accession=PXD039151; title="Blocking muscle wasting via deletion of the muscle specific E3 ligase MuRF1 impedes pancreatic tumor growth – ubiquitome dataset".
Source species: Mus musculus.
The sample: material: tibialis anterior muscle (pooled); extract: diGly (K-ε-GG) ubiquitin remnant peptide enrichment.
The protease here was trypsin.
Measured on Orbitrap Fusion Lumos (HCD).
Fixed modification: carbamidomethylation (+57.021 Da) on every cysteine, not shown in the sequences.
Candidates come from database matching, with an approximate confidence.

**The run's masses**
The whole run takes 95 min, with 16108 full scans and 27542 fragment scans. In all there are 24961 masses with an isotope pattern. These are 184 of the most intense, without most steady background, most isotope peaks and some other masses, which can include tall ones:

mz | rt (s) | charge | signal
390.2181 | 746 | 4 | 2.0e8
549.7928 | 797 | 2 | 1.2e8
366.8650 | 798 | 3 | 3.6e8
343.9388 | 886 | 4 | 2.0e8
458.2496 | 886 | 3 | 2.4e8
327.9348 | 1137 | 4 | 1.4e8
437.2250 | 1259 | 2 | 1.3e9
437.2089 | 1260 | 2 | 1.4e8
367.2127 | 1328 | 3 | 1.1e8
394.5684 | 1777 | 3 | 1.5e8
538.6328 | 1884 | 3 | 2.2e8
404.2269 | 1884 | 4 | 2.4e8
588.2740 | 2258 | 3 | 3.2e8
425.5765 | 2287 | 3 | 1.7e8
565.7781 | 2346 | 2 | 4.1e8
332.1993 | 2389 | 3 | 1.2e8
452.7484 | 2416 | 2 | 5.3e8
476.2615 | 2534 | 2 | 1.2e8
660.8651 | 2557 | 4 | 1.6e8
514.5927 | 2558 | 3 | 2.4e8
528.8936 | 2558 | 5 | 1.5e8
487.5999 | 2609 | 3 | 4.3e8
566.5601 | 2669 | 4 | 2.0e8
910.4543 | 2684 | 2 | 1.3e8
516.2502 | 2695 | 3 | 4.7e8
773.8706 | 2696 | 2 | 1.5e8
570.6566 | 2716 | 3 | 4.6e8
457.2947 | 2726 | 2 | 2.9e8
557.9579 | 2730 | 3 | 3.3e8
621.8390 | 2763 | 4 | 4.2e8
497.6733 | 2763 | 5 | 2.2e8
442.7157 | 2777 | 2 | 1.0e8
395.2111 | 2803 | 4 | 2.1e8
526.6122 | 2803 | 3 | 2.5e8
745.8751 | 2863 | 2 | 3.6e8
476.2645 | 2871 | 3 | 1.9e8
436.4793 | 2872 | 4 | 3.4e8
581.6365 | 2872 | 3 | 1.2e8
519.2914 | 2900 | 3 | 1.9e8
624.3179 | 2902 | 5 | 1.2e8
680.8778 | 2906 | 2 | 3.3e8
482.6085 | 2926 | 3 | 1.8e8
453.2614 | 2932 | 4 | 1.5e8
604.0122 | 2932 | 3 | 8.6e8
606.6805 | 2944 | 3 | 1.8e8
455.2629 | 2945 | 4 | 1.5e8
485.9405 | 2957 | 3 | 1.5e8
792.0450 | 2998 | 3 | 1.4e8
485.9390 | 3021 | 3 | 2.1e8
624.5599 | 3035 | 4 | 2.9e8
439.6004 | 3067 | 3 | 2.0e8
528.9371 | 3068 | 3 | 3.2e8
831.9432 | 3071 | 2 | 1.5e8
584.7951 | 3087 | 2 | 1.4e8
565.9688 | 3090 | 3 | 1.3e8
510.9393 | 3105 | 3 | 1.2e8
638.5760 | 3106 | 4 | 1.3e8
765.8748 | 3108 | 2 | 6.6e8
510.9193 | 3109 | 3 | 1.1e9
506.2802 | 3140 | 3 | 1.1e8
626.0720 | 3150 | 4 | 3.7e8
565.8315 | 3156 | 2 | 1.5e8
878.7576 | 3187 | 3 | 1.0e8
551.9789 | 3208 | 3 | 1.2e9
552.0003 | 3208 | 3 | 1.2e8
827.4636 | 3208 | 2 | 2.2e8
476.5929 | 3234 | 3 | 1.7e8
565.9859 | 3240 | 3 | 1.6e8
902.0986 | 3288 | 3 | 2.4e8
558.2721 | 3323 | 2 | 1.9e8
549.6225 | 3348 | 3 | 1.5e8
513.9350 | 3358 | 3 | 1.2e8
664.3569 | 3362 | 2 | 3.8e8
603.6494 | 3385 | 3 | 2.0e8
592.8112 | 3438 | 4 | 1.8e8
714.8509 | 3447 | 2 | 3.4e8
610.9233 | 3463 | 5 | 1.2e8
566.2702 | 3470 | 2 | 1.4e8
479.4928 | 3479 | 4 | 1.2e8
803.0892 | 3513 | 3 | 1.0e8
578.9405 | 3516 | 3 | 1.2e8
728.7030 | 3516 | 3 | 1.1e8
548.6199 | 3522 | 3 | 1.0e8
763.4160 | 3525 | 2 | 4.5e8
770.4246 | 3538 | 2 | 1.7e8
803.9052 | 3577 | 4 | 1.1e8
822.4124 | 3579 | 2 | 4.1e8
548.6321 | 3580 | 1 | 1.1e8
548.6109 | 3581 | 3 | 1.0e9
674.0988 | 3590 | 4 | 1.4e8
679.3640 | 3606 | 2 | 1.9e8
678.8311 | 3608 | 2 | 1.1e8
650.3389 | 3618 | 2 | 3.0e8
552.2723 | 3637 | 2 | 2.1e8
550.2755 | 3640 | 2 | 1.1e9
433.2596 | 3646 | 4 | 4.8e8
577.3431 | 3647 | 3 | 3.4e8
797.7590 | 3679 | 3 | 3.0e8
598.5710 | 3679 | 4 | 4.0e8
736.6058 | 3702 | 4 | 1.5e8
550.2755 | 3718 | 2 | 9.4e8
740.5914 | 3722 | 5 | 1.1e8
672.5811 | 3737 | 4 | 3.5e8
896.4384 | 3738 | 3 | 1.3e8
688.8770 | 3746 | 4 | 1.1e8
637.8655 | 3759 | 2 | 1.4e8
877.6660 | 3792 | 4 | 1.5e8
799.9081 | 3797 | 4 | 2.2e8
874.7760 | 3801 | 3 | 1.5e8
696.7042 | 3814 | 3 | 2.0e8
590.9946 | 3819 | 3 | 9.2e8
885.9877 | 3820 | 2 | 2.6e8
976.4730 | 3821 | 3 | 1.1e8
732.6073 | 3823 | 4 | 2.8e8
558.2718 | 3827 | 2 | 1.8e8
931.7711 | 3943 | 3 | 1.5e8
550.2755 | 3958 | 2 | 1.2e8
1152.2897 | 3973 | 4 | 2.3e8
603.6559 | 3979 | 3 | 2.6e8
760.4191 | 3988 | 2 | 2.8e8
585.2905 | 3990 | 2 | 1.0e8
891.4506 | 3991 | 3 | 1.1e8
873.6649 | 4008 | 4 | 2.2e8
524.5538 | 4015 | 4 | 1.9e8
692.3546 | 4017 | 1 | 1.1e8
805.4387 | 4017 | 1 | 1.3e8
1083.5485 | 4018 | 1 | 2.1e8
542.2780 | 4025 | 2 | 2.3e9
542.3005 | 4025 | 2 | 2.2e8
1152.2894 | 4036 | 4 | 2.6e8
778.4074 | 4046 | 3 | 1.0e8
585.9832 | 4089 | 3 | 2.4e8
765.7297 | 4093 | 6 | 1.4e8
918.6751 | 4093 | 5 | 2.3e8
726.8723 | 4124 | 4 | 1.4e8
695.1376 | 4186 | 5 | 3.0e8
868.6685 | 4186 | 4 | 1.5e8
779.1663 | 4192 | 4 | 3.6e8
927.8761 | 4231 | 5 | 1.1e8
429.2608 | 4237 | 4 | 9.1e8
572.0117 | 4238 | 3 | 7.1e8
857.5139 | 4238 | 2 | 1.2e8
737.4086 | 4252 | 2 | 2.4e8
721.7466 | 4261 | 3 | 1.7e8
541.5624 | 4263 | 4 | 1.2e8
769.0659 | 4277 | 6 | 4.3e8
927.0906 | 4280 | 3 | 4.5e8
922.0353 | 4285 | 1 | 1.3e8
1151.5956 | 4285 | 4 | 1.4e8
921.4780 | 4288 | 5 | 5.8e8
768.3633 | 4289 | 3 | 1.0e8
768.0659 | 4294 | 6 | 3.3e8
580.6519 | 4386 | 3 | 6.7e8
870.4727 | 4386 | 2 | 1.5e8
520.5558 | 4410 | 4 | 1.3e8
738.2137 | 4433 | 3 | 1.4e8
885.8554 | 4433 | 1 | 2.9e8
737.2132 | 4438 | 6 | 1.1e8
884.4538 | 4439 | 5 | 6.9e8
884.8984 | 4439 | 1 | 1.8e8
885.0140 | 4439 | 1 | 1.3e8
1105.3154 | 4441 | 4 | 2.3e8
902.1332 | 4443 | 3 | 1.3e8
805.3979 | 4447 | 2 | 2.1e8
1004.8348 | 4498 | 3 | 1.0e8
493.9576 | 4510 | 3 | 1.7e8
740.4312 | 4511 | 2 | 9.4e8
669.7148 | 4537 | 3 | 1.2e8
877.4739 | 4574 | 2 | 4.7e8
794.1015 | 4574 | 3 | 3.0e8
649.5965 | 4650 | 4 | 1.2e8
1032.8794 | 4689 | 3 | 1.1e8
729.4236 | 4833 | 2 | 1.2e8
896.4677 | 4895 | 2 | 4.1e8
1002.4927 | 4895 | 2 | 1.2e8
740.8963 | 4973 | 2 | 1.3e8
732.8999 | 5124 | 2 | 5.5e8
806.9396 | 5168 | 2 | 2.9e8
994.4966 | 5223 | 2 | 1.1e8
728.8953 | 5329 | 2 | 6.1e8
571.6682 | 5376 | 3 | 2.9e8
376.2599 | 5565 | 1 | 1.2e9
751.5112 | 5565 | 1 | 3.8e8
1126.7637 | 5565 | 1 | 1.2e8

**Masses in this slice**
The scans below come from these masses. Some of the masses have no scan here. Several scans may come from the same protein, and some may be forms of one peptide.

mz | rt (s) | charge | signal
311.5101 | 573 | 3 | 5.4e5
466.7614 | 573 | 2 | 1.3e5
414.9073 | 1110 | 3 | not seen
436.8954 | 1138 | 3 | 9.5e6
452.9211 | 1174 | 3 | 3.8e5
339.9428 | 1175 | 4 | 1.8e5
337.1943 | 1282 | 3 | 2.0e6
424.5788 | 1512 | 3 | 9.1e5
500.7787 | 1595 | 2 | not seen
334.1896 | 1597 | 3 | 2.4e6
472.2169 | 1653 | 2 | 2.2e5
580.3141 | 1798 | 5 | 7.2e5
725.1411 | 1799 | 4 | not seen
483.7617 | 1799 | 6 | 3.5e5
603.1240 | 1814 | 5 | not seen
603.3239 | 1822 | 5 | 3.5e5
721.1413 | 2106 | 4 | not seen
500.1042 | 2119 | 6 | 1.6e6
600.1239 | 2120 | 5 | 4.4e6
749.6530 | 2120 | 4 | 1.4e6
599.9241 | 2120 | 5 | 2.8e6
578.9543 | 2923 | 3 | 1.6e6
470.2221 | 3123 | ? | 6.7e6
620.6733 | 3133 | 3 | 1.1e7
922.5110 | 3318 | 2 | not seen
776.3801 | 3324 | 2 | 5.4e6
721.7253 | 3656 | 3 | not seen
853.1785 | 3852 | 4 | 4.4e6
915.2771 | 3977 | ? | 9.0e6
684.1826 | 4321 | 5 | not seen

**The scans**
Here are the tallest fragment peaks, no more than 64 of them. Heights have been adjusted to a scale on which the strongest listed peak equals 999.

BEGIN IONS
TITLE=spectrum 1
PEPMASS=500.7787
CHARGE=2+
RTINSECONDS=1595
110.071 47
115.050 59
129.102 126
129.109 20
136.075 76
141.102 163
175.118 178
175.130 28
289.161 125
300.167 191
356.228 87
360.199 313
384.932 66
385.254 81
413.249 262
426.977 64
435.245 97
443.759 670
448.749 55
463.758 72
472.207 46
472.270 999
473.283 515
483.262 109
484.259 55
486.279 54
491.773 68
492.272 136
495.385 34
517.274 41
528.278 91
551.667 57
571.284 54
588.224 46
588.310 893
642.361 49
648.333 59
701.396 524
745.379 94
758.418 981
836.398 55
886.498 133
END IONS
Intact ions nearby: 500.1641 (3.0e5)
Match: K(gg)GIDLANR - 0.99
Protein: Titin (Ttn, A2ASS6)
Annotated peaks: y1 (175.118); y2 (289.161); b2 (300.167); y3 (360.199); a3 (385.254); b3 (413.249); y4 (473.283); precursor-H2O++ (491.773); precursor-NH3++ (492.272); b4 (528.278); y5-NH3 (571.284); y5 (588.310); y6 (701.396); y7 (758.418)

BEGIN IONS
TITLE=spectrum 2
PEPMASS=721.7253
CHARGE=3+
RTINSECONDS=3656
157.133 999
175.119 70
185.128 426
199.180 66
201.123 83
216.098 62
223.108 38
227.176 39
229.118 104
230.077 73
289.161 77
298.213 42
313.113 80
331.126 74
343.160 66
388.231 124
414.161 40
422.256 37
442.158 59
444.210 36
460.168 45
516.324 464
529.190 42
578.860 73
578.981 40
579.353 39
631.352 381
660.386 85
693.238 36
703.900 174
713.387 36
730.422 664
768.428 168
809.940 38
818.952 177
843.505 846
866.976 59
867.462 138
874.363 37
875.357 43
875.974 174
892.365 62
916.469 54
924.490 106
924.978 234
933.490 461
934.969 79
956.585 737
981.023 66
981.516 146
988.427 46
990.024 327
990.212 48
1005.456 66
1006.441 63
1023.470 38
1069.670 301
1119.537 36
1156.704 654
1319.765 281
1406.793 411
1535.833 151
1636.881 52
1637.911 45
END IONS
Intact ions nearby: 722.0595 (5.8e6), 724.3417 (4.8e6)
Match: AIIDNTESYSLLIVDKVNR - 0.99
Protein: Titin (Ttn, A2ASS6)
Annotated peaks: a2 (157.133); y1 (175.119); b2 (185.128); int(II-CO) (199.180); int(SL) (201.123); int(NT) (216.098); int(II) (227.176); int(ID) (229.118); int(DN) (230.077); y2 (289.161); b3 (298.213); int(DNT-H2O) (313.113); int(DNT) (331.126); int(IDN) (343.160); y3 (388.231); y7++ (422.256); int(IDNT) (444.210); int(DNTE) (460.168); y4 (516.324); y10++ (578.860); y5 (631.352); y11++ (660.386); y12++ (703.900); y6-NH3 (713.387); y6 (730.422); y13++ (768.428); y14-H2O++ (809.940); y14++ (818.952); y7 (843.505); y15-NH3++ (867.462); y15++ (875.974); y16-NH3++ (924.978); y16++ (933.490); y8 (956.585); y17-H2O++ (981.023); y17-NH3++ (981.516); y17++ (990.024); y9 (1069.670); y10 (1156.704); y11 (1319.765); y12 (1406.793); y13 (1535.833); y14 (1636.881)

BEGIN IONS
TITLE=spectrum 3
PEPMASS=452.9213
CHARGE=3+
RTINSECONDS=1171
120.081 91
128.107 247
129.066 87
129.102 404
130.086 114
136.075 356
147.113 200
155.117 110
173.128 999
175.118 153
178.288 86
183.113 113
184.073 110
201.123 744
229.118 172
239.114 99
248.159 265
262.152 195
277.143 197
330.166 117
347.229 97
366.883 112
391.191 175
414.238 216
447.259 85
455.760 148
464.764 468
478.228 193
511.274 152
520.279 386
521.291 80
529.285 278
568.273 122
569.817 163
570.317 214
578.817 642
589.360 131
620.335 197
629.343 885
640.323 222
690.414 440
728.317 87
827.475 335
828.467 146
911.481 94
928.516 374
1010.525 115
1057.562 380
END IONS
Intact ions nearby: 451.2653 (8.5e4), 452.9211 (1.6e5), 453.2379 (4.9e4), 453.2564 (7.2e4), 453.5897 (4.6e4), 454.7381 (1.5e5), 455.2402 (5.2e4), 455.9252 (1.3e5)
Match: VTVETHTK(gg)VTK - 0.99
Protein: Titin (Ttn, A2ASS6)
Annotated peaks: y1-H2O (129.102); y1-NH3 (130.086); y1 (147.113); a2 (173.128); b2-H2O (183.113); b2 (201.123); int(VE) (229.118); int(TH) (239.114); y2 (248.159); int(TVE) (330.166); y3 (347.229); y6++ (414.238); y7-H2O++ (455.760); y7++ (464.764); y8-H2O++ (520.279); y8++ (529.285); y9-H2O++ (569.817); y9-H2O++ 13C (570.317); y9++ (578.817); y4 (589.360); y10-H2O++ (620.335); y10++ (629.343); y5 (690.414); y6 (827.475); y7 (928.516); b8 (1010.525); y8 (1057.562)

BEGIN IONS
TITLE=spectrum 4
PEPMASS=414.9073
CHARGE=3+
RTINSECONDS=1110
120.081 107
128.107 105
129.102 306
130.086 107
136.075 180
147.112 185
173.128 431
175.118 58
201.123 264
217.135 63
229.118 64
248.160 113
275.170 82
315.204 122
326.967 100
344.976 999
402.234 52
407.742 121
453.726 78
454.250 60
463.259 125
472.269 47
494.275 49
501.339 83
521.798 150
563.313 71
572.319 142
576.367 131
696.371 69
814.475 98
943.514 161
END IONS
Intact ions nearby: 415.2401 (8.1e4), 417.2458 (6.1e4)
Compared with scan 3, the neutral mass is about 114.04 Da lighter. The peaks in common include that scan's b2, y1 and y2. Moved by the same mass, divided by the ion's charge: scan 3's y5 to 576.367, y7 to 814.475, y7++ to 407.742, y8 to 943.514, y9++ to 521.798.
Match: VTVETHTKVTK - 0.99
Protein: Titin (Ttn, A2ASS6)
Annotated peaks: y1-H2O (129.102); y1-NH3 (130.086); y1 (147.112); a2 (173.128); b2 (201.123); int(VE) (229.118); y2 (248.160); y7++ (407.742); y8-H2O++ (463.259); y9++ (521.798); y10-H2O++ (563.313); y10++ (572.319); y5 (576.367); y7 (814.475); y8 (943.514)

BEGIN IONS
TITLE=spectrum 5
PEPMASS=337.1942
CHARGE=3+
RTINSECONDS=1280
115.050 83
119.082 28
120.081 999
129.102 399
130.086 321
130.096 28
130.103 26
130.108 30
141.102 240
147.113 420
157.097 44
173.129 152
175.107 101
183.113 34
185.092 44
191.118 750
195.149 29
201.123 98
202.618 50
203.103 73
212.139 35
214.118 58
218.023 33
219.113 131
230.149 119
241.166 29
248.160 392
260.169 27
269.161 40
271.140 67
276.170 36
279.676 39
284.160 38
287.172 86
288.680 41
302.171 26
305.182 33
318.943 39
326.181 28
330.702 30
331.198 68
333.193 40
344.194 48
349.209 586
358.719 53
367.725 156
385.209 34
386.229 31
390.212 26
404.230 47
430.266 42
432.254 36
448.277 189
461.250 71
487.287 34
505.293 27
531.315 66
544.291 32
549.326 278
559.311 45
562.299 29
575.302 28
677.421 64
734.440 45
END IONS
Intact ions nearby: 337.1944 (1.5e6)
Match: AFK(gg)TVTTK - 0.99
Protein: Titin (Ttn, A2ASS6)
Annotated peaks: imm. F (120.081); y1-H2O (129.102); y1-NH3 (130.086); y1 (147.113); int(TV-CO) (173.129); y3++ (175.107); int(TV-H2O) (183.113); int(TT-H2O) (185.092); a2 (191.118); int(TV) (201.123); int(TT) (203.103); b2 (219.113); y2-H2O (230.149); y2 (248.160); int(TVT-H2O) (284.160); int(TVT) (302.171); int(K(gg)T-H2O) (326.181); y3-H2O (331.198); int(K(gg)T) (344.194); y3 (349.209); int(FK(gg)) (390.212); y4-H2O (430.266); y4 (448.277); b3 (461.250); y5-H2O (531.315); b4-H2O (544.291); y5 (549.326); b4 (562.299)

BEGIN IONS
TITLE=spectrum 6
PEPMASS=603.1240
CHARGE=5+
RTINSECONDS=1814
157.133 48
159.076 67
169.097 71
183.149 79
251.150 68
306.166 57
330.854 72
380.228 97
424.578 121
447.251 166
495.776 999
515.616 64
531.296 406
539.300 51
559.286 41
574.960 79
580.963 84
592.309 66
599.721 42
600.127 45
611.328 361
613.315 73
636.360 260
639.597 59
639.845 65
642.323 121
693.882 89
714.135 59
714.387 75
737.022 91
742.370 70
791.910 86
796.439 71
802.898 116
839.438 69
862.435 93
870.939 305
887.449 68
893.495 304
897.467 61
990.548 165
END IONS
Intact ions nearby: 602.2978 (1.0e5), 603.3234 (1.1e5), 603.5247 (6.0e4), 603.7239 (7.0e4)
Match: GTGK(gg)PSRPSKPTVAM(ox)DPIAPPGKPQNPR - 0.45; alternatively GTGKPSRPSK(gg)PTVAM(ox)DPIAPPGKPQNPR - 0.45
Positional isomers that this scan does not fully resolve.
Protein: Titin (Ttn, A2ASS6)
Annotated peaks under the best match: b2 (159.076); int(AP) (169.097); y5++ (306.166); y9+++ (330.854); int(PPGK) (380.228); y12+++ (424.578); y8++ (447.251); y9++ (495.776); y10++ (531.296); b16+++ (580.963); precursor-NH3^5 (599.721); y5 (611.328); b17+++ (613.315); y12++ (636.360); b6 (642.323); y13++ (693.882); y7 (796.439); b16-NH3++ (862.435); b16++ (870.939); y8 (893.495); y9 (990.548)

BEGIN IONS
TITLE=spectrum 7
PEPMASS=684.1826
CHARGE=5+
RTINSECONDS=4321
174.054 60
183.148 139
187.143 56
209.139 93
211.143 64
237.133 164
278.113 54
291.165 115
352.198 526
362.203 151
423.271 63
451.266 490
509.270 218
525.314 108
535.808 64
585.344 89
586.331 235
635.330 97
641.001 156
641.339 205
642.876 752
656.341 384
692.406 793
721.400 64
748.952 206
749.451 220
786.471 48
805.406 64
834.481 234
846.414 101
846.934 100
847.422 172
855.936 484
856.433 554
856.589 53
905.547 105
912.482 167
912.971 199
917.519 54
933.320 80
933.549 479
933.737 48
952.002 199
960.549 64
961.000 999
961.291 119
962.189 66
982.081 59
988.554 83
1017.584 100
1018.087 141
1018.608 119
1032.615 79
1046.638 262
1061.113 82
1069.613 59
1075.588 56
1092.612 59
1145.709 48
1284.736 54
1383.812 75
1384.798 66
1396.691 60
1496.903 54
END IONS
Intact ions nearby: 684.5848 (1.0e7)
Match: TIHVPAGRPIELVIPITGRPPPTASW(kyn)FFAGSK - 0.40
Protein: Titin (Ttn, A2ASS6), if the peptide is right
Annotated peaks: int(PI-CO) (183.148); a2 (187.143); int(HV-CO) (209.139); int(PI) (211.143); int(HV) (237.133); int(SW(kyn)) (278.113); y3 (291.165); b3 (352.198); y4 (362.203); a4 (423.271); b4 (451.266); y5 (509.270); int(PITGR) (525.314); b11++ (586.331); y18+++ (641.001); y18+++ 13C (641.339); b12++ (642.876); y6 (656.341); b13++ (692.406); b14++ (748.952); b14++ 13C (749.451); y15++ (805.406); y7 (846.414); y16-H2O++ (846.934); y16-NH3++ (847.422); y16++ (855.936); y16++ 13C (856.433); y17++ (912.482); y18-H2O++ (952.002); y18++ (961.000); b12 (1284.736); b13 (1383.812); y13 (1396.691); b14 (1496.903)

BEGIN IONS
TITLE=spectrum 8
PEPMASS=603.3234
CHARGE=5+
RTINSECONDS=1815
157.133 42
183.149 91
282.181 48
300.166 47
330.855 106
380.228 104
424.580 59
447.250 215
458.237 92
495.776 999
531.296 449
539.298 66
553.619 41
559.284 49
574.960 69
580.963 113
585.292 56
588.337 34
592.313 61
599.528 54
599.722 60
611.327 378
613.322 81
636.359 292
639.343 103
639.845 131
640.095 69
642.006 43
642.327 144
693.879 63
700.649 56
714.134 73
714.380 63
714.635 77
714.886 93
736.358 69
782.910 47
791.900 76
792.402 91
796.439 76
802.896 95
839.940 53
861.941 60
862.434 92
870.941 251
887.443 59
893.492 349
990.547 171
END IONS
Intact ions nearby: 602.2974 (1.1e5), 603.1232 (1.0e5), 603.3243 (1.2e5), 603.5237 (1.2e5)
Match: GTGK(gg)PSRPSKPTVAM(ox)DPIAPPGKPQNPR isolated at M+1 - 0.50; alternatively GTGK(gg)PSRPSKP(ox)TVAMDPIAPPGKPQNPR isolated at M+1 - 0.10; alternatively GTGK(gg)PSRP(ox)SKPTVAMDPIAPPGKPQNPR isolated at M+1 - 0.10; alternatively GTGK(gg)P(ox)SRPSKPTVAMDPIAPPGKPQNPR isolated at M+1 - 0.10
Positional isomers that this scan does not fully resolve.
Protein: Titin (Ttn, A2ASS6), if the peptide is right
Annotated peaks under the best match: int(PIA) (282.181); int(GK(gg)) (300.166); y9+++ (330.855); int(PPGK) (380.228); y12+++ (424.580); y8++ (447.250); b4 (458.237); y9++ (495.776); y10++ (531.296); b16+++ (580.963); precursor-H2O^5 (599.528); precursor-NH3^5 (599.722); y5 (611.327); b17+++ (613.322); y12++ (636.359); b6 (642.327); y13++ (693.879); y7 (796.439); b16-H2O++ (861.941); b16-NH3++ (862.434); b16++ (870.941); y8 (893.492); y9 (990.547)

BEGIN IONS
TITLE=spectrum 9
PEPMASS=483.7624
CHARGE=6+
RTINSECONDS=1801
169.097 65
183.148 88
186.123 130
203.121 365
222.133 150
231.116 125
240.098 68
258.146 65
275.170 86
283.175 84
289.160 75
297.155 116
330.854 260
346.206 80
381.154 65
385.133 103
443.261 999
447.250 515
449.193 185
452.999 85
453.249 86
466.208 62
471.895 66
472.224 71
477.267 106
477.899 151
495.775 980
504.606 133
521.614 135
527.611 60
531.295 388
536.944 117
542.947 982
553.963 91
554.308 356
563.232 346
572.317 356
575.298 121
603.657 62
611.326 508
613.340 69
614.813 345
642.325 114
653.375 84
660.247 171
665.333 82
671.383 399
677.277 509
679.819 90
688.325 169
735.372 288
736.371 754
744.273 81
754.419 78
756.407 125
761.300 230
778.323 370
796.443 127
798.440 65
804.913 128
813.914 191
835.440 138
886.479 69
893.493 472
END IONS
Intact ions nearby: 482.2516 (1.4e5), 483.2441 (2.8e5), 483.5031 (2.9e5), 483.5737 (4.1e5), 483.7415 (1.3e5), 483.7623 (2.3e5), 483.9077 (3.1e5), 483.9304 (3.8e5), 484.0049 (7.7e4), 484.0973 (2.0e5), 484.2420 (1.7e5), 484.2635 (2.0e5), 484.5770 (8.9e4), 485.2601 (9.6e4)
Match: GTGKPSRPSKPTVAM(ox)DPIAPPGKPQNPR - 0.90
Protein: Titin (Ttn, A2ASS6)
Annotated peaks: int(GKP) (283.175); y9+++ (330.854); y8++ (447.250); y9++ (495.775); b15+++ (504.606); y10++ (531.295); b16+++ (542.947); b17+++ (575.298); y5 (611.326); int(PSRPSK) (653.375); b15++ (756.407); y7 (796.443); b16-H2O++ (804.913); b16++ (813.914); y8 (893.493)
Probably mixed in: KAWVSVTNNCNR [z=3] - y2 (289.160); y3 (449.193); y4 (563.232); b5 (572.317); b6 (671.383); y5 (677.277); y6 (778.323); b8 (886.479)

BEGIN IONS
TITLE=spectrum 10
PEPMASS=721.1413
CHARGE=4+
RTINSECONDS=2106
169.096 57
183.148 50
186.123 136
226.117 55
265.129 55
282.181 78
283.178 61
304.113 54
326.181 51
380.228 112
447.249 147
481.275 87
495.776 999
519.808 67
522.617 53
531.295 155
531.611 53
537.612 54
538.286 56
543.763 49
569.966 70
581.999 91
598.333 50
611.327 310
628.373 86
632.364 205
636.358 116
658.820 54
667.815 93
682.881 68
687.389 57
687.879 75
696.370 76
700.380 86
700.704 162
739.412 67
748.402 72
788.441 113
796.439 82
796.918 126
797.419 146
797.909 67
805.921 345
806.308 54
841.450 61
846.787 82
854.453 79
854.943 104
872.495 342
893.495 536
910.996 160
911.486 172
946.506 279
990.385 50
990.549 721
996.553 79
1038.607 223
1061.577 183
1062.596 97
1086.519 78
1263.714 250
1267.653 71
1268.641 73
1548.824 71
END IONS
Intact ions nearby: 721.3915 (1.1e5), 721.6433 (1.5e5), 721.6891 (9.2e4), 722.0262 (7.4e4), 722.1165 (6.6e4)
Relative to scan 9, the neutral mass is about 15.99 Da lighter. The peaks in common include scan 9's y5, y7, y8, y8++, y9++ and y10++. Shifted by that mass, divided by the ion's charge: scan 9's b15++ to 748.402, b16++ to 805.921, b16+++ to 537.612, b17+++ to 569.966.
Match: GTGKPSRPSKPTVAMDPIAPPGKPQNPR - 0.90
Protein: Titin (Ttn, A2ASS6)
Annotated peaks: int(AP) (169.096); int(GK) (186.123); int(PQ) (226.117); int(PIA) (282.181); int(GKP) (283.178); b4-H2O (326.181); int(PPGK) (380.228); y8++ (447.249); y9++ (495.776); y10++ (531.295); b16+++ (537.612); b17+++ (569.966); y5 (611.327); y12++ (636.358); b14++ (682.881); y6 (739.412); b15++ (748.402); y7 (796.439); b16-H2O++ (796.918); b16-NH3++ (797.419); b16++ (805.921); y24+++ (846.787); b17++ (854.453); y8 (893.495); b18++ (910.996); b19++ (946.506); y9 (990.549); b10 (996.553); y10 (1061.577)

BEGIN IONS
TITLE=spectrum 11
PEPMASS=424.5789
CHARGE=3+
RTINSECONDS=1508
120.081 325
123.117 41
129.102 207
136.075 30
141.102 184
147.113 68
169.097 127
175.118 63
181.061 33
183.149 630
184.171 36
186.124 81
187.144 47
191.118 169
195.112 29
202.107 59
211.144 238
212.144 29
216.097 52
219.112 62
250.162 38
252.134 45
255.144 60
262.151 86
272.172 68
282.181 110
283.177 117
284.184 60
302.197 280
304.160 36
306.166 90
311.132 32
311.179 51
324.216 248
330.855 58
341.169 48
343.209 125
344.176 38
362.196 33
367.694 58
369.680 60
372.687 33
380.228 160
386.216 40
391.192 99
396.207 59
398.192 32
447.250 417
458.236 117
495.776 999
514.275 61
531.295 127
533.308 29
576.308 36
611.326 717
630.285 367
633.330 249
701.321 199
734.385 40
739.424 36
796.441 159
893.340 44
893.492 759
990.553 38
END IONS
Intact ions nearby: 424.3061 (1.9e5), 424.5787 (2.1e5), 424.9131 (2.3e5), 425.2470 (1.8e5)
Relative to scan 10, the neutral mass is about 1609.82 Da lighter. Shared peaks include scan 10's y5, y6, y7, y8, y8++, y9, y9++ and y10++.
Match: PIAPPGKPQNPR - 0.99
Protein: Titin (Ttn, A2ASS6)
Annotated peaks: int(AP-CO) (141.102); int(AP) (169.097); y1 (175.118); a2 (183.149); int(GK) (186.124); int(PP) (195.112); b2 (211.144); int(PPG) (252.134); y2-NH3 (255.144); y2 (272.172); b3 (282.181); int(PGK) (283.177); y5++ (306.166); y9+++ (330.855); int(PPGK) (380.228); y3 (386.216); y8++ (447.250); y9++ (495.776); y4 (514.275); y10++ (531.295); b6 (533.308); y5 (611.326); y6 (739.424); y7 (796.441); y8 (893.492); y9 (990.553)

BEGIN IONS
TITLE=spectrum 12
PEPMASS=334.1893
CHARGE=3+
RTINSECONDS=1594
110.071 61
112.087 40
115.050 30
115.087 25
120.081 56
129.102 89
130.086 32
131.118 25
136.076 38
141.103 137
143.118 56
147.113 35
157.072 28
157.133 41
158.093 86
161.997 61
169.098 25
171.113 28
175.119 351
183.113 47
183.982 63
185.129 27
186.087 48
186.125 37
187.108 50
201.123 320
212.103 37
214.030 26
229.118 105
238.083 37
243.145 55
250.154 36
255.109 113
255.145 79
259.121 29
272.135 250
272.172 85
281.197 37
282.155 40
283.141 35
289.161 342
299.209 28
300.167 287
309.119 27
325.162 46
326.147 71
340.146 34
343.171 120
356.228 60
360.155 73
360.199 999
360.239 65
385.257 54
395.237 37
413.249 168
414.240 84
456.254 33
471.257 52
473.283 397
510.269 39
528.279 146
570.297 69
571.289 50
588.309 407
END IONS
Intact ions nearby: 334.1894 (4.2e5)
Same neutral mass as scan 1, at another charge and at about the same time. The peaks in common include scan 1's b2, b3, b4, y1, y2, y3, y4 and y5.
Match: K(gg)GIDLANR - 0.99
Protein: Titin (Ttn, A2ASS6)
Annotated peaks: imm. R-NH3 (112.087); int(GI-CO) (143.118); int(LA-CO) (157.133); y1-NH3 (158.093); int(GI) (171.113); y1 (175.119); int(LA) (185.129); int(AN) (186.087); int(ID-CO) (201.123); int(ID) (229.118); y2-NH3 (272.135); a2 (272.172); b2-H2O (282.155); b2-NH3 (283.141); y2 (289.161); b2 (300.167); y3-NH3 (343.171); y3 (360.199); a3 (385.257); b3-H2O (395.237); b3 (413.249); y4-NH3 (456.254); y4 (473.283); b4-H2O (510.269); b4 (528.279); y5-H2O (570.297); y5-NH3 (571.289); y5 (588.309)

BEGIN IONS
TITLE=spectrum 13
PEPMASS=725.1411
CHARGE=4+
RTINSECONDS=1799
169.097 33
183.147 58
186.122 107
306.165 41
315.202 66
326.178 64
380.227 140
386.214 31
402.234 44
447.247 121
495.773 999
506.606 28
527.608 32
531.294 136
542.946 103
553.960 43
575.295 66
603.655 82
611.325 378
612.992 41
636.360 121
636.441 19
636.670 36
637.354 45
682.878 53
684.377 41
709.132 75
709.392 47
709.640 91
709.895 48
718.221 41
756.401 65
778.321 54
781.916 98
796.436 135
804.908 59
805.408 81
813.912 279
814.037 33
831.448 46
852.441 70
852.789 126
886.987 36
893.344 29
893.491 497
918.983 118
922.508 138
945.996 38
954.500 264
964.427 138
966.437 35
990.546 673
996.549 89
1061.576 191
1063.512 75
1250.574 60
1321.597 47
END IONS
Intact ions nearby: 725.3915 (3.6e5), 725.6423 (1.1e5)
Same neutral mass as scan 9, in a different charge state and at about the same time. Shared peaks include that scan's b16+++, b17+++, y5, y7, y8, y8++, y9++ and y10++.
Match: GTGKPSRPSKPTVAM(ox)DPIAPPGKPQNPR - 0.90
Protein: Titin (Ttn, A2ASS6)
Annotated peaks: int(AP) (169.097); int(GK) (186.122); y5++ (306.165); b4-H2O (326.178); int(PPGK) (380.227); y3 (386.214); y8++ (447.247); y9++ (495.773); y10++ (531.294); b16+++ (542.946); b17+++ (575.295); y5 (611.325); b18+++ (612.992); y12++ (636.360); b19+++ (636.670); b14++ (682.878); b7 (684.377); b15++ (756.401); y7 (796.436); b16-H2O++ (804.908); b16-NH3++ (805.408); b16++ (813.912); y16++ (852.441); y8 (893.491); b18++ (918.983); b19-NH3++ (945.996); b19++ (954.500); y9 (990.546); b10 (996.549); y10 (1061.576)

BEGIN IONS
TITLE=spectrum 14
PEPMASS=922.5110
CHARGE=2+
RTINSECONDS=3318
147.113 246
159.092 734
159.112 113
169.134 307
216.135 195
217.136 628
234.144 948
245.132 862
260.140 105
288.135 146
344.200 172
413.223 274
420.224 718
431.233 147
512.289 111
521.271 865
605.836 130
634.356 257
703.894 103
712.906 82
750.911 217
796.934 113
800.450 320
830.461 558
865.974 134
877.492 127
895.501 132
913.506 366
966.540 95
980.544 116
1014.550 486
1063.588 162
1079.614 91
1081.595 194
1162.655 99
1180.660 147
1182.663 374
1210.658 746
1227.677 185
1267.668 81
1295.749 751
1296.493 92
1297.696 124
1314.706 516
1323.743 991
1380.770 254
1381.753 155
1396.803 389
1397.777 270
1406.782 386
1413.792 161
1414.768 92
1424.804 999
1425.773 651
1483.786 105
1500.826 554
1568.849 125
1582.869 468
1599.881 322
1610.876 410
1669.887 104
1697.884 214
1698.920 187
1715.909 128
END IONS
Match: LMVSVSGRPSPVITWSK - 0.99
Protein: Titin (Ttn, A2ASS6)
Annotated peaks: y1 (147.113); imm. W (159.092); y2-H2O (216.135); a2 (217.136); y2 (234.144); b2 (245.132); int(TW-CO) (260.140); int(TW) (288.135); b3 (344.200); b4-H2O (413.223); y3 (420.224); b4 (431.233); b5-H2O (512.289); y4 (521.271); b12++ (605.836); y5 (634.356); b14-H2O++ (703.894); b14++ (712.906); y14++ (750.911); b15-H2O++ (796.934); y15++ (800.450); b8 (830.461); y16++ (865.974); precursor-H2O++ (913.506); b10 (1014.550); a12 (1182.663); b12 (1210.658); y11 (1227.677); a13 (1295.749); y12-NH3 (1297.696); y12 (1314.706); b13 (1323.743); a14 (1396.803); b14-H2O (1406.782); y13 (1413.792); b14 (1424.804); y14-NH3 (1483.786); y14 (1500.826); y15-NH3 (1582.869); y15 (1599.881); b15 (1610.876); b16 (1697.884)

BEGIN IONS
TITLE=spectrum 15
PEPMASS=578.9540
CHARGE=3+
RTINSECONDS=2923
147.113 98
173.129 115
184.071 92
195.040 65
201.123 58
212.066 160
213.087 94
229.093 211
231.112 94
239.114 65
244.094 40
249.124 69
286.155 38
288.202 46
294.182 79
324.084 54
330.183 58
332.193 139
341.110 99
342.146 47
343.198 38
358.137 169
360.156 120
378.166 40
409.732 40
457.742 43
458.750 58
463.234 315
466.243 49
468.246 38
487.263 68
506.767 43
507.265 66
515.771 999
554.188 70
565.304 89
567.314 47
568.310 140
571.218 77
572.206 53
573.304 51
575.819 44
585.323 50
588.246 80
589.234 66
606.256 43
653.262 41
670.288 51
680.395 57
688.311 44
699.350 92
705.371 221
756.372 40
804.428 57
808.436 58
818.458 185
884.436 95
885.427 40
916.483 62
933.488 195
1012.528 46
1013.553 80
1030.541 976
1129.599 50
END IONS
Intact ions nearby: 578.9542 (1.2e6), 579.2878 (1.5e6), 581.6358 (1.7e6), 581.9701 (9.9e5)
Match: NNEFTVPDLK(gg)MGQK - 0.99
Protein: Titin (Ttn, A2ASS6)
Annotated peaks: y1 (147.113); int(TV-CO) (173.129); int(TV) (201.123); b2-NH3 (212.066); int(PD) (213.087); b2 (229.093); int(FT-H2O) (231.112); int(NE) (244.094); int(FT) (249.124); y3 (332.193); b3-NH3 (341.110); b3 (358.137); int(EFT-H2O) (360.156); int(EFT) (378.166); y6++ (409.732); y4 (463.234); y8-H2O++ (506.767); y8-NH3++ (507.265); y8++ (515.771); y9++ (565.304); int(PDLK(gg)) (568.310); b5-H2O (588.246); b5-NH3 (589.234); b5 (606.256); int(PDLK(gg)M) (699.350); y5 (705.371); int(PDLK(gg)MG) (756.372); y6 (818.458); y7 (933.488); y8-H2O (1012.528); y8 (1030.541); y9 (1129.599)

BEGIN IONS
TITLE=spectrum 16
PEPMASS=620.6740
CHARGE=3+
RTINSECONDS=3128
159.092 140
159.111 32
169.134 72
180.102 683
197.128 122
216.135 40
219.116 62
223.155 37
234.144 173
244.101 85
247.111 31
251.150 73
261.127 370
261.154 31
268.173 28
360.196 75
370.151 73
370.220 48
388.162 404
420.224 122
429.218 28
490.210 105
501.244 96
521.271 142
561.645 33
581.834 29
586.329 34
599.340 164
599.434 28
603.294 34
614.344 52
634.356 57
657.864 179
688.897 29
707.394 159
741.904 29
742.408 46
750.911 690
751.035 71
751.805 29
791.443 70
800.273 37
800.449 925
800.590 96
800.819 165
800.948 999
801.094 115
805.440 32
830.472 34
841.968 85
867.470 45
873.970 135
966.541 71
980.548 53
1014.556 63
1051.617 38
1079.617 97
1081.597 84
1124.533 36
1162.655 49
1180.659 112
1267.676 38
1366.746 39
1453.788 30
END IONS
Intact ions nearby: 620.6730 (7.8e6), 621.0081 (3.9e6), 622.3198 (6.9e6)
Relative to scan 14, the neutral mass is about 15.99 Da heavier. Recurring here: scan 14's y2, y3, y4, y5, y14++ and y15++. Moved by the same mass, divided by the ion's charge: that scan's b2 to 261.127, b3 to 360.196, y16++ to 873.970.
Match: LM(ox)VSVSGRPSPVITWSK - 0.99
Protein: Titin (Ttn, A2ASS6)
Annotated peaks: imm. W (159.092); b2-CH4SO (197.128); y2-H2O (216.135); int(M(ox)V-CO) (219.116); y2 (234.144); int(M(ox)V) (247.111); b2 (261.127); b3 (360.196); y3 (420.224); b4-H2O (429.218); y4 (521.271); precursor-CH4SO+++ (599.340); y11++ (614.344); y5 (634.356); y12++ (657.864); y13++ (707.394); y14-H2O++ (741.904); y14-NH3++ (742.408); y14++ (750.911); y15-H2O++ (791.443); y15++ (800.449); y15++ 13C (800.948); y7 (830.472); y16-CH4SO++ (841.968); y16++ (873.970); b10-CH4SO (966.541); y9 (1014.556); b12-CH4SO (1162.655)

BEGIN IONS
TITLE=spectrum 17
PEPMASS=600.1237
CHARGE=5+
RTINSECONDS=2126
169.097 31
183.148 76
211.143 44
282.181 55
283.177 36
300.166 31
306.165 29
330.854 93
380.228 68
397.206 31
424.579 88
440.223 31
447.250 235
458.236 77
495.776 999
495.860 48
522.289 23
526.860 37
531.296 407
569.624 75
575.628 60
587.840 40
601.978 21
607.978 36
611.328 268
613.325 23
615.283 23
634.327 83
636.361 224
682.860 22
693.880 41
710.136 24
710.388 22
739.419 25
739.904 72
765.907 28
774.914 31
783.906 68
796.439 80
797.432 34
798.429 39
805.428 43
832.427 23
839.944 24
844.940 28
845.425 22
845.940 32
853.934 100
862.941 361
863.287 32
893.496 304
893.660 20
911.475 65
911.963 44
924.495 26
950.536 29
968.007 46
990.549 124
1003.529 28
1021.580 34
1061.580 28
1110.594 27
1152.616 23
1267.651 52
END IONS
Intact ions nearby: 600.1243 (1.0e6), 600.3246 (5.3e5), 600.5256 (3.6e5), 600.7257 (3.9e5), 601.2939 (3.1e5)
Match: GTGK(gg)PSRPSKPTVAMDPIAPPGKPQNPR isolated at M+1 - 0.90
Protein: Titin (Ttn, A2ASS6)
Annotated peaks: int(AP) (169.097); int(PI-CO) (183.148); int(PI) (211.143); int(PIA) (282.181); int(PGK) (283.177); int(GK(gg)) (300.166); y5++ (306.165); y9+++ (330.854); int(PPGK) (380.228); int(DPIA) (397.206); y12+++ (424.579); b4-H2O (440.223); y8++ (447.250); b4 (458.236); y9++ (495.776); y10++ (531.296); b16+++ (575.628); y11++ (587.840); b17+++ (607.978); y5 (611.328); int(PTVAMD) (615.283); y12++ (636.361); y13++ (693.880); y6 (739.419); b14++ (739.904); y7 (796.439); b7 (798.429); b15++ (805.428); b16-H2O++ (853.934); b16++ (862.941); y8 (893.496); b17++ (911.475); b18++ (968.007); y9 (990.549); b19++ (1003.529); y10 (1061.580); b10 (1110.594)

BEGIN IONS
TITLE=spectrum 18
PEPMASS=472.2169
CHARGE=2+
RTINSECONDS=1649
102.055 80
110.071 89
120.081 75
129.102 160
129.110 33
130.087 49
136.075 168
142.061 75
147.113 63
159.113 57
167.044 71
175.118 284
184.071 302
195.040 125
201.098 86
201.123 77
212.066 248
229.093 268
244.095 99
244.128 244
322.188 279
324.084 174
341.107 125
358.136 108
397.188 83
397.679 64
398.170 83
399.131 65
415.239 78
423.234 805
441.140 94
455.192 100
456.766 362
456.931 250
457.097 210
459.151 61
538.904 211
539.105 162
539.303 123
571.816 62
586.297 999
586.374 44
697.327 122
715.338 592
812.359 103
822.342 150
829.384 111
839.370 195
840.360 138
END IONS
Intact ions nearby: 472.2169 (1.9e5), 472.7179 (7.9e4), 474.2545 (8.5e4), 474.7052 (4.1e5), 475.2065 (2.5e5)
Match: NNEYTFR - 0.99
Protein: Titin (Ttn, A2ASS6)
Annotated peaks: imm. E (102.055); imm. F (120.081); imm. Y (136.075); y1 (175.118); a2 (201.098); b2-NH3 (212.066); b2 (229.093); int(NE) (244.095); y2 (322.188); b3-NH3 (341.107); b3 (358.136); y3 (423.234); y4 (586.297); y5-H2O (697.327); y5 (715.338); y6-NH3 (812.359); y6 (829.384)

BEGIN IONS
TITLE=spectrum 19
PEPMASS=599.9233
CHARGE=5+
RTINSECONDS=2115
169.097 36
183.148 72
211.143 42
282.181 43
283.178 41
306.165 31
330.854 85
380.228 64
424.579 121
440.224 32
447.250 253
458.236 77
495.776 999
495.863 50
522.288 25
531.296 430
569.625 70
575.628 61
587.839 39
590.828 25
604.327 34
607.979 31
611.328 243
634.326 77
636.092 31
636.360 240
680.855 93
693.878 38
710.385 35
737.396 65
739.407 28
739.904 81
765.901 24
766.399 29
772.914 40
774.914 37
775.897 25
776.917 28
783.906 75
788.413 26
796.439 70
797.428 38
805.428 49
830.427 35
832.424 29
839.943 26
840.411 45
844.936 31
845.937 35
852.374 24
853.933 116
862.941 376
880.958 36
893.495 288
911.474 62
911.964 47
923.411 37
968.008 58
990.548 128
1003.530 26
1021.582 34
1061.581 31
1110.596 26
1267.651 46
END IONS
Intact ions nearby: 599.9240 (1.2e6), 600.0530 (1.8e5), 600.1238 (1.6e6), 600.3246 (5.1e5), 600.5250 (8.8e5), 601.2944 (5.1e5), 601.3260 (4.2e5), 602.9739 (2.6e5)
Compared with scan 10, the neutral mass is about 114.04 Da heavier. Recurring here: that scan's y7, y8, y8++, y9, y9++, y10, y10++ and y12++. Moved by the same mass, divided by the ion's charge: that scan's b10 to 1110.596, b14++ to 739.904, b15++ to 805.428, b16++ to 862.941, b16+++ to 575.628.
Match: GTGK(gg)PSRPSKPTVAMDPIAPPGKPQNPR - 0.90
Protein: Titin (Ttn, A2ASS6)
Annotated peaks: int(AP) (169.097); int(PI-CO) (183.148); int(PI) (211.143); int(PIA) (282.181); int(PGK) (283.178); y5++ (306.165); y9+++ (330.854); int(PPGK) (380.228); y12+++ (424.579); b4-H2O (440.224); y8++ (447.250); b4 (458.236); y9++ (495.776); y10++ (531.296); b16+++ (575.628); y11++ (587.839); b11++ (604.327); b17+++ (607.979); y5 (611.328); y12++ (636.360); y13++ (693.878); y6 (739.407); b14++ (739.904); y7 (796.439); b15++ (805.428); b16-H2O++ (853.933); b16++ (862.941); y8 (893.495); b17++ (911.474); b18++ (968.008); y9 (990.548); b19++ (1003.530); y10 (1061.581); b10 (1110.596)

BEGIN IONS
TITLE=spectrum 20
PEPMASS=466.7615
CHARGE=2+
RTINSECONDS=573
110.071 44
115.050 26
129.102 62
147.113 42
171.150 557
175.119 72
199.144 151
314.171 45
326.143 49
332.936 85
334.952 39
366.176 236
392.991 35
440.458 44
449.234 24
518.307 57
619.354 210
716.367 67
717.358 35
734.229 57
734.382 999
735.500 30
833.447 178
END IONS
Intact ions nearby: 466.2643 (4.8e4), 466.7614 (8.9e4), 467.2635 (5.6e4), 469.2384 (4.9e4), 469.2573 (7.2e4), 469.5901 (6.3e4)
Match: VVDTTK(gg)R - 0.99
Protein: Titin (Ttn, A2ASS6)
Annotated peaks: a2 (171.150); y1 (175.119); b2 (199.144); b3 (314.171); y3 (518.307); y4 (619.354); y5-H2O (716.367); y5-NH3 (717.358); y5 (734.382); y6 (833.447)

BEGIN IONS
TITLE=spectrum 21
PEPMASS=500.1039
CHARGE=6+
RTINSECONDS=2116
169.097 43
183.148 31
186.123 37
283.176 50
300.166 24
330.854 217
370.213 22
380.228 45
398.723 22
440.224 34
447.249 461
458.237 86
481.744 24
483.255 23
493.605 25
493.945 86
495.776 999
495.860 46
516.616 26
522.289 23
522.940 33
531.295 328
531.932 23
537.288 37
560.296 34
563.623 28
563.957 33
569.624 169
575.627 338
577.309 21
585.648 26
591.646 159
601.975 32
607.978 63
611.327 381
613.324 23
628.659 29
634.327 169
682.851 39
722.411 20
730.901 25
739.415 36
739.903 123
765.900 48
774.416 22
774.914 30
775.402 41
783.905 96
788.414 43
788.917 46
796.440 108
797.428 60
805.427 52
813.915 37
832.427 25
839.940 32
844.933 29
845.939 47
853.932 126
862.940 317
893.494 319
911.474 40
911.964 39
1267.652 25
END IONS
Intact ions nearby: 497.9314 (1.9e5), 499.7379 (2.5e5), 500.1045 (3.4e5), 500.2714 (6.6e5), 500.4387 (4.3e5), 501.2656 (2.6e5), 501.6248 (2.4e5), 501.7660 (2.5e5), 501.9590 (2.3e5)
The same neutral mass as scan 19, at another charge and at about the same time. Recurring here: that scan's y5, y6, y7, y8, y8++, y9++, y9+++ and y10++.
Match: GTGK(gg)PSRPSKPTVAMDPIAPPGKPQNPR - 0.90
Protein: Titin (Ttn, A2ASS6)
Annotated peaks: int(AP) (169.097); int(GK) (186.123); int(PGK) (283.176); int(GK(gg)) (300.166); y9+++ (330.854); y6++ (370.213); int(PPGK) (380.228); y7++ (398.723); b4-H2O (440.224); y8++ (447.249); b4 (458.237); b14+++ (493.605); y9++ (495.776); y10++ (531.295); b15+++ (537.288); b16+++ (575.627); b17+++ (607.978); y5 (611.327); b14-H2O++ (730.901); y6 (739.415); b14++ (739.903); y7 (796.440); b15++ (805.427); b16-H2O++ (853.932); b16++ (862.940); y8 (893.494); b17++ (911.474)

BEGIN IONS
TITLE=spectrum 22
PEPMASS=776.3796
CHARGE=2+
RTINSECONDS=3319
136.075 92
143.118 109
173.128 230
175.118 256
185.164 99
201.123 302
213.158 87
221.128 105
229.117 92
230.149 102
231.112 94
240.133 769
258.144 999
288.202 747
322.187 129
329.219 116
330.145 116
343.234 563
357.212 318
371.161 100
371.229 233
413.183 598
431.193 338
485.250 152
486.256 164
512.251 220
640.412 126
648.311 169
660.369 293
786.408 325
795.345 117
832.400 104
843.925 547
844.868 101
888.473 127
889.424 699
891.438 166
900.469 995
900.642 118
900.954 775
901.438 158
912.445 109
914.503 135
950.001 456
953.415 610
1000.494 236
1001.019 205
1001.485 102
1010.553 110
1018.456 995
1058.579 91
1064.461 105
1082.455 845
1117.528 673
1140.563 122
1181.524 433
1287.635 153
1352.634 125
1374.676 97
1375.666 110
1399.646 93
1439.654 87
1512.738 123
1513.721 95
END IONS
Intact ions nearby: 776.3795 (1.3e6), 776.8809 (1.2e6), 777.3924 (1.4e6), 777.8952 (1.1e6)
Match: ISGLVEGTM(ox)YYFR - 0.99
Protein: Titin (Ttn, A2ASS6)
Annotated peaks: imm. Y (136.075); a2 (173.128); y1 (175.118); b2 (201.123); a3 (230.149); b3-H2O (240.133); b3 (258.144); y2 (322.187); a4 (343.234); int(SGLV) (357.212); b4 (371.229); y3 (485.250); y4 (648.311); y5 (795.345); y6-CH4SO (832.400); y7 (953.415); y8-CH4SO (1018.456); y8 (1082.455); y9-CH4SO (1117.528); y9 (1181.524); y11-CH4SO (1287.635)

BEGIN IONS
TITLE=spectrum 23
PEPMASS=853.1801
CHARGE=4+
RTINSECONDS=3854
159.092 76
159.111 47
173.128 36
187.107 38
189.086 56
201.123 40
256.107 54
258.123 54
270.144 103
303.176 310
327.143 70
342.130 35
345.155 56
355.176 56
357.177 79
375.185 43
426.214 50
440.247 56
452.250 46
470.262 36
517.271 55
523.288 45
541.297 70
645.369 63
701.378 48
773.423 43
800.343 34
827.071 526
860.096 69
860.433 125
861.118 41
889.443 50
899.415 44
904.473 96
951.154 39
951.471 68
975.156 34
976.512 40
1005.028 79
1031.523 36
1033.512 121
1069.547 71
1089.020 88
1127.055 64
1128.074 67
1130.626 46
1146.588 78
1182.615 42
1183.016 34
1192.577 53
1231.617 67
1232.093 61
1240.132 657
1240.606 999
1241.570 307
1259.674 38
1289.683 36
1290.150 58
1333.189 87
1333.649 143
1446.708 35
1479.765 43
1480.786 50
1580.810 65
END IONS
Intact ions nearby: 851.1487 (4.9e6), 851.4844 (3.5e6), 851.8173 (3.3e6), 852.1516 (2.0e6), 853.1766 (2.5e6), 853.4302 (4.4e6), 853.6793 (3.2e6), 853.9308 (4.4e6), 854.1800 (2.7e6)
Match: TSVSLAWSVPEDEGGSKVTGYLIEMQKVDQR - 0.99
Protein: Titin (Ttn, A2ASS6)
Annotated peaks: imm. W (159.092); int(SV-CO) (159.111); int(SL-CO) (173.128); int(SV) (187.107); b2 (189.086); int(SL) (201.123); int(AW) (258.123); b3-H2O (270.144); y2 (303.176); int(AWS-H2O) (327.143); int(PED) (342.130); int(AWS) (345.155); b4-H2O (357.177); b4 (375.185); b5-H2O (470.262); y4 (517.271); b6-H2O (541.297); y5 (645.369); y6 (773.423); y22+++ (827.071); y23+++ (860.096); y23+++ 13C (860.433); y7 (904.473); y17++ (976.512); y18++ (1005.028); y8 (1033.512); y19++ (1069.547); y20++ (1127.055); y9 (1146.588); y10 (1259.674); y12 (1479.765); y13 (1580.810)

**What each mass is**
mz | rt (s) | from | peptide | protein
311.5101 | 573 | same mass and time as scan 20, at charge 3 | VVDTTK(gg)R | Ttn
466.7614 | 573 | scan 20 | VVDTTK(gg)R | Ttn
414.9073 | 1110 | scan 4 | VTVETHTKVTK | Ttn
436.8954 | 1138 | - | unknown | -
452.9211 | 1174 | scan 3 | VTVETHTK(gg)VTK | Ttn
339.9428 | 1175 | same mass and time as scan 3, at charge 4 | VTVETHTK(gg)VTK | Ttn
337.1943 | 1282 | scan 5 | AFK(gg)TVTTK | Ttn
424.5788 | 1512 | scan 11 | PIAPPGKPQNPR | Ttn
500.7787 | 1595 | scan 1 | K(gg)GIDLANR | Ttn
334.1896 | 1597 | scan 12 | K(gg)GIDLANR | Ttn
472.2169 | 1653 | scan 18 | NNEYTFR | Ttn
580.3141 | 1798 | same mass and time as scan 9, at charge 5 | GTGKPSRPSKPTVAM(ox)DPIAPPGKPQNPR | Ttn
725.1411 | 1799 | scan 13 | GTGKPSRPSKPTVAM(ox)DPIAPPGKPQNPR | Ttn
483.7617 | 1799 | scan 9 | GTGKPSRPSKPTVAM(ox)DPIAPPGKPQNPR | Ttn
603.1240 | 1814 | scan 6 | GTGK(gg)PSRPSKPTVAM(ox)DPIAPPGKPQNPR (site uncertain) | Ttn
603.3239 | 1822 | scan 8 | GTGK(gg)PSRPSKPTVAM(ox)DPIAPPGKPQNPR isolated at M+1 (uncertain) | Ttn, if the peptide is right
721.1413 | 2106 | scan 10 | GTGKPSRPSKPTVAMDPIAPPGKPQNPR | Ttn
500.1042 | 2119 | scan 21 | GTGK(gg)PSRPSKPTVAMDPIAPPGKPQNPR | Ttn
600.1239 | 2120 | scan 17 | GTGK(gg)PSRPSKPTVAMDPIAPPGKPQNPR isolated at M+1 | Ttn
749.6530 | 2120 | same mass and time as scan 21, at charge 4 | GTGK(gg)PSRPSKPTVAMDPIAPPGKPQNPR | Ttn
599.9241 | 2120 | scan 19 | GTGK(gg)PSRPSKPTVAMDPIAPPGKPQNPR | Ttn
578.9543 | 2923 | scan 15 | NNEFTVPDLK(gg)MGQK | Ttn
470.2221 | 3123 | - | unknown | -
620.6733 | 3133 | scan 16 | LM(ox)VSVSGRPSPVITWSK | Ttn
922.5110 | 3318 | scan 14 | LMVSVSGRPSPVITWSK | Ttn
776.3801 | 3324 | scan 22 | ISGLVEGTM(ox)YYFR | Ttn
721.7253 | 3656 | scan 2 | AIIDNTESYSLLIVDKVNR | Ttn
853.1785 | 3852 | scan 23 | TSVSLAWSVPEDEGGSKVTGYLIEMQKVDQR | Ttn
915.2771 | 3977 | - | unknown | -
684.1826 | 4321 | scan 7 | TIHVPAGRPIELVIPITGRPPPTASW(kyn)FFAGSK (only a guess) | Ttn, if the peptide is right

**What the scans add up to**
- Scans 1, 2, 3, 4, 5, 6, 9, 10, 11, 12, 13, 14, 15, 16, 17, 18, 19, 20, 21, 22 and 23: 12 peptides of Titin (Ttn, A2ASS6). These scans cover residues 30996-31002, 31139-31145, 31188-31201, 31255-31298, 31372-31379, 31387-31399, 31574-31584, 31802-31829 and 31836-31866 of its 35213 residues. Scans 7 and 8 may belong here too.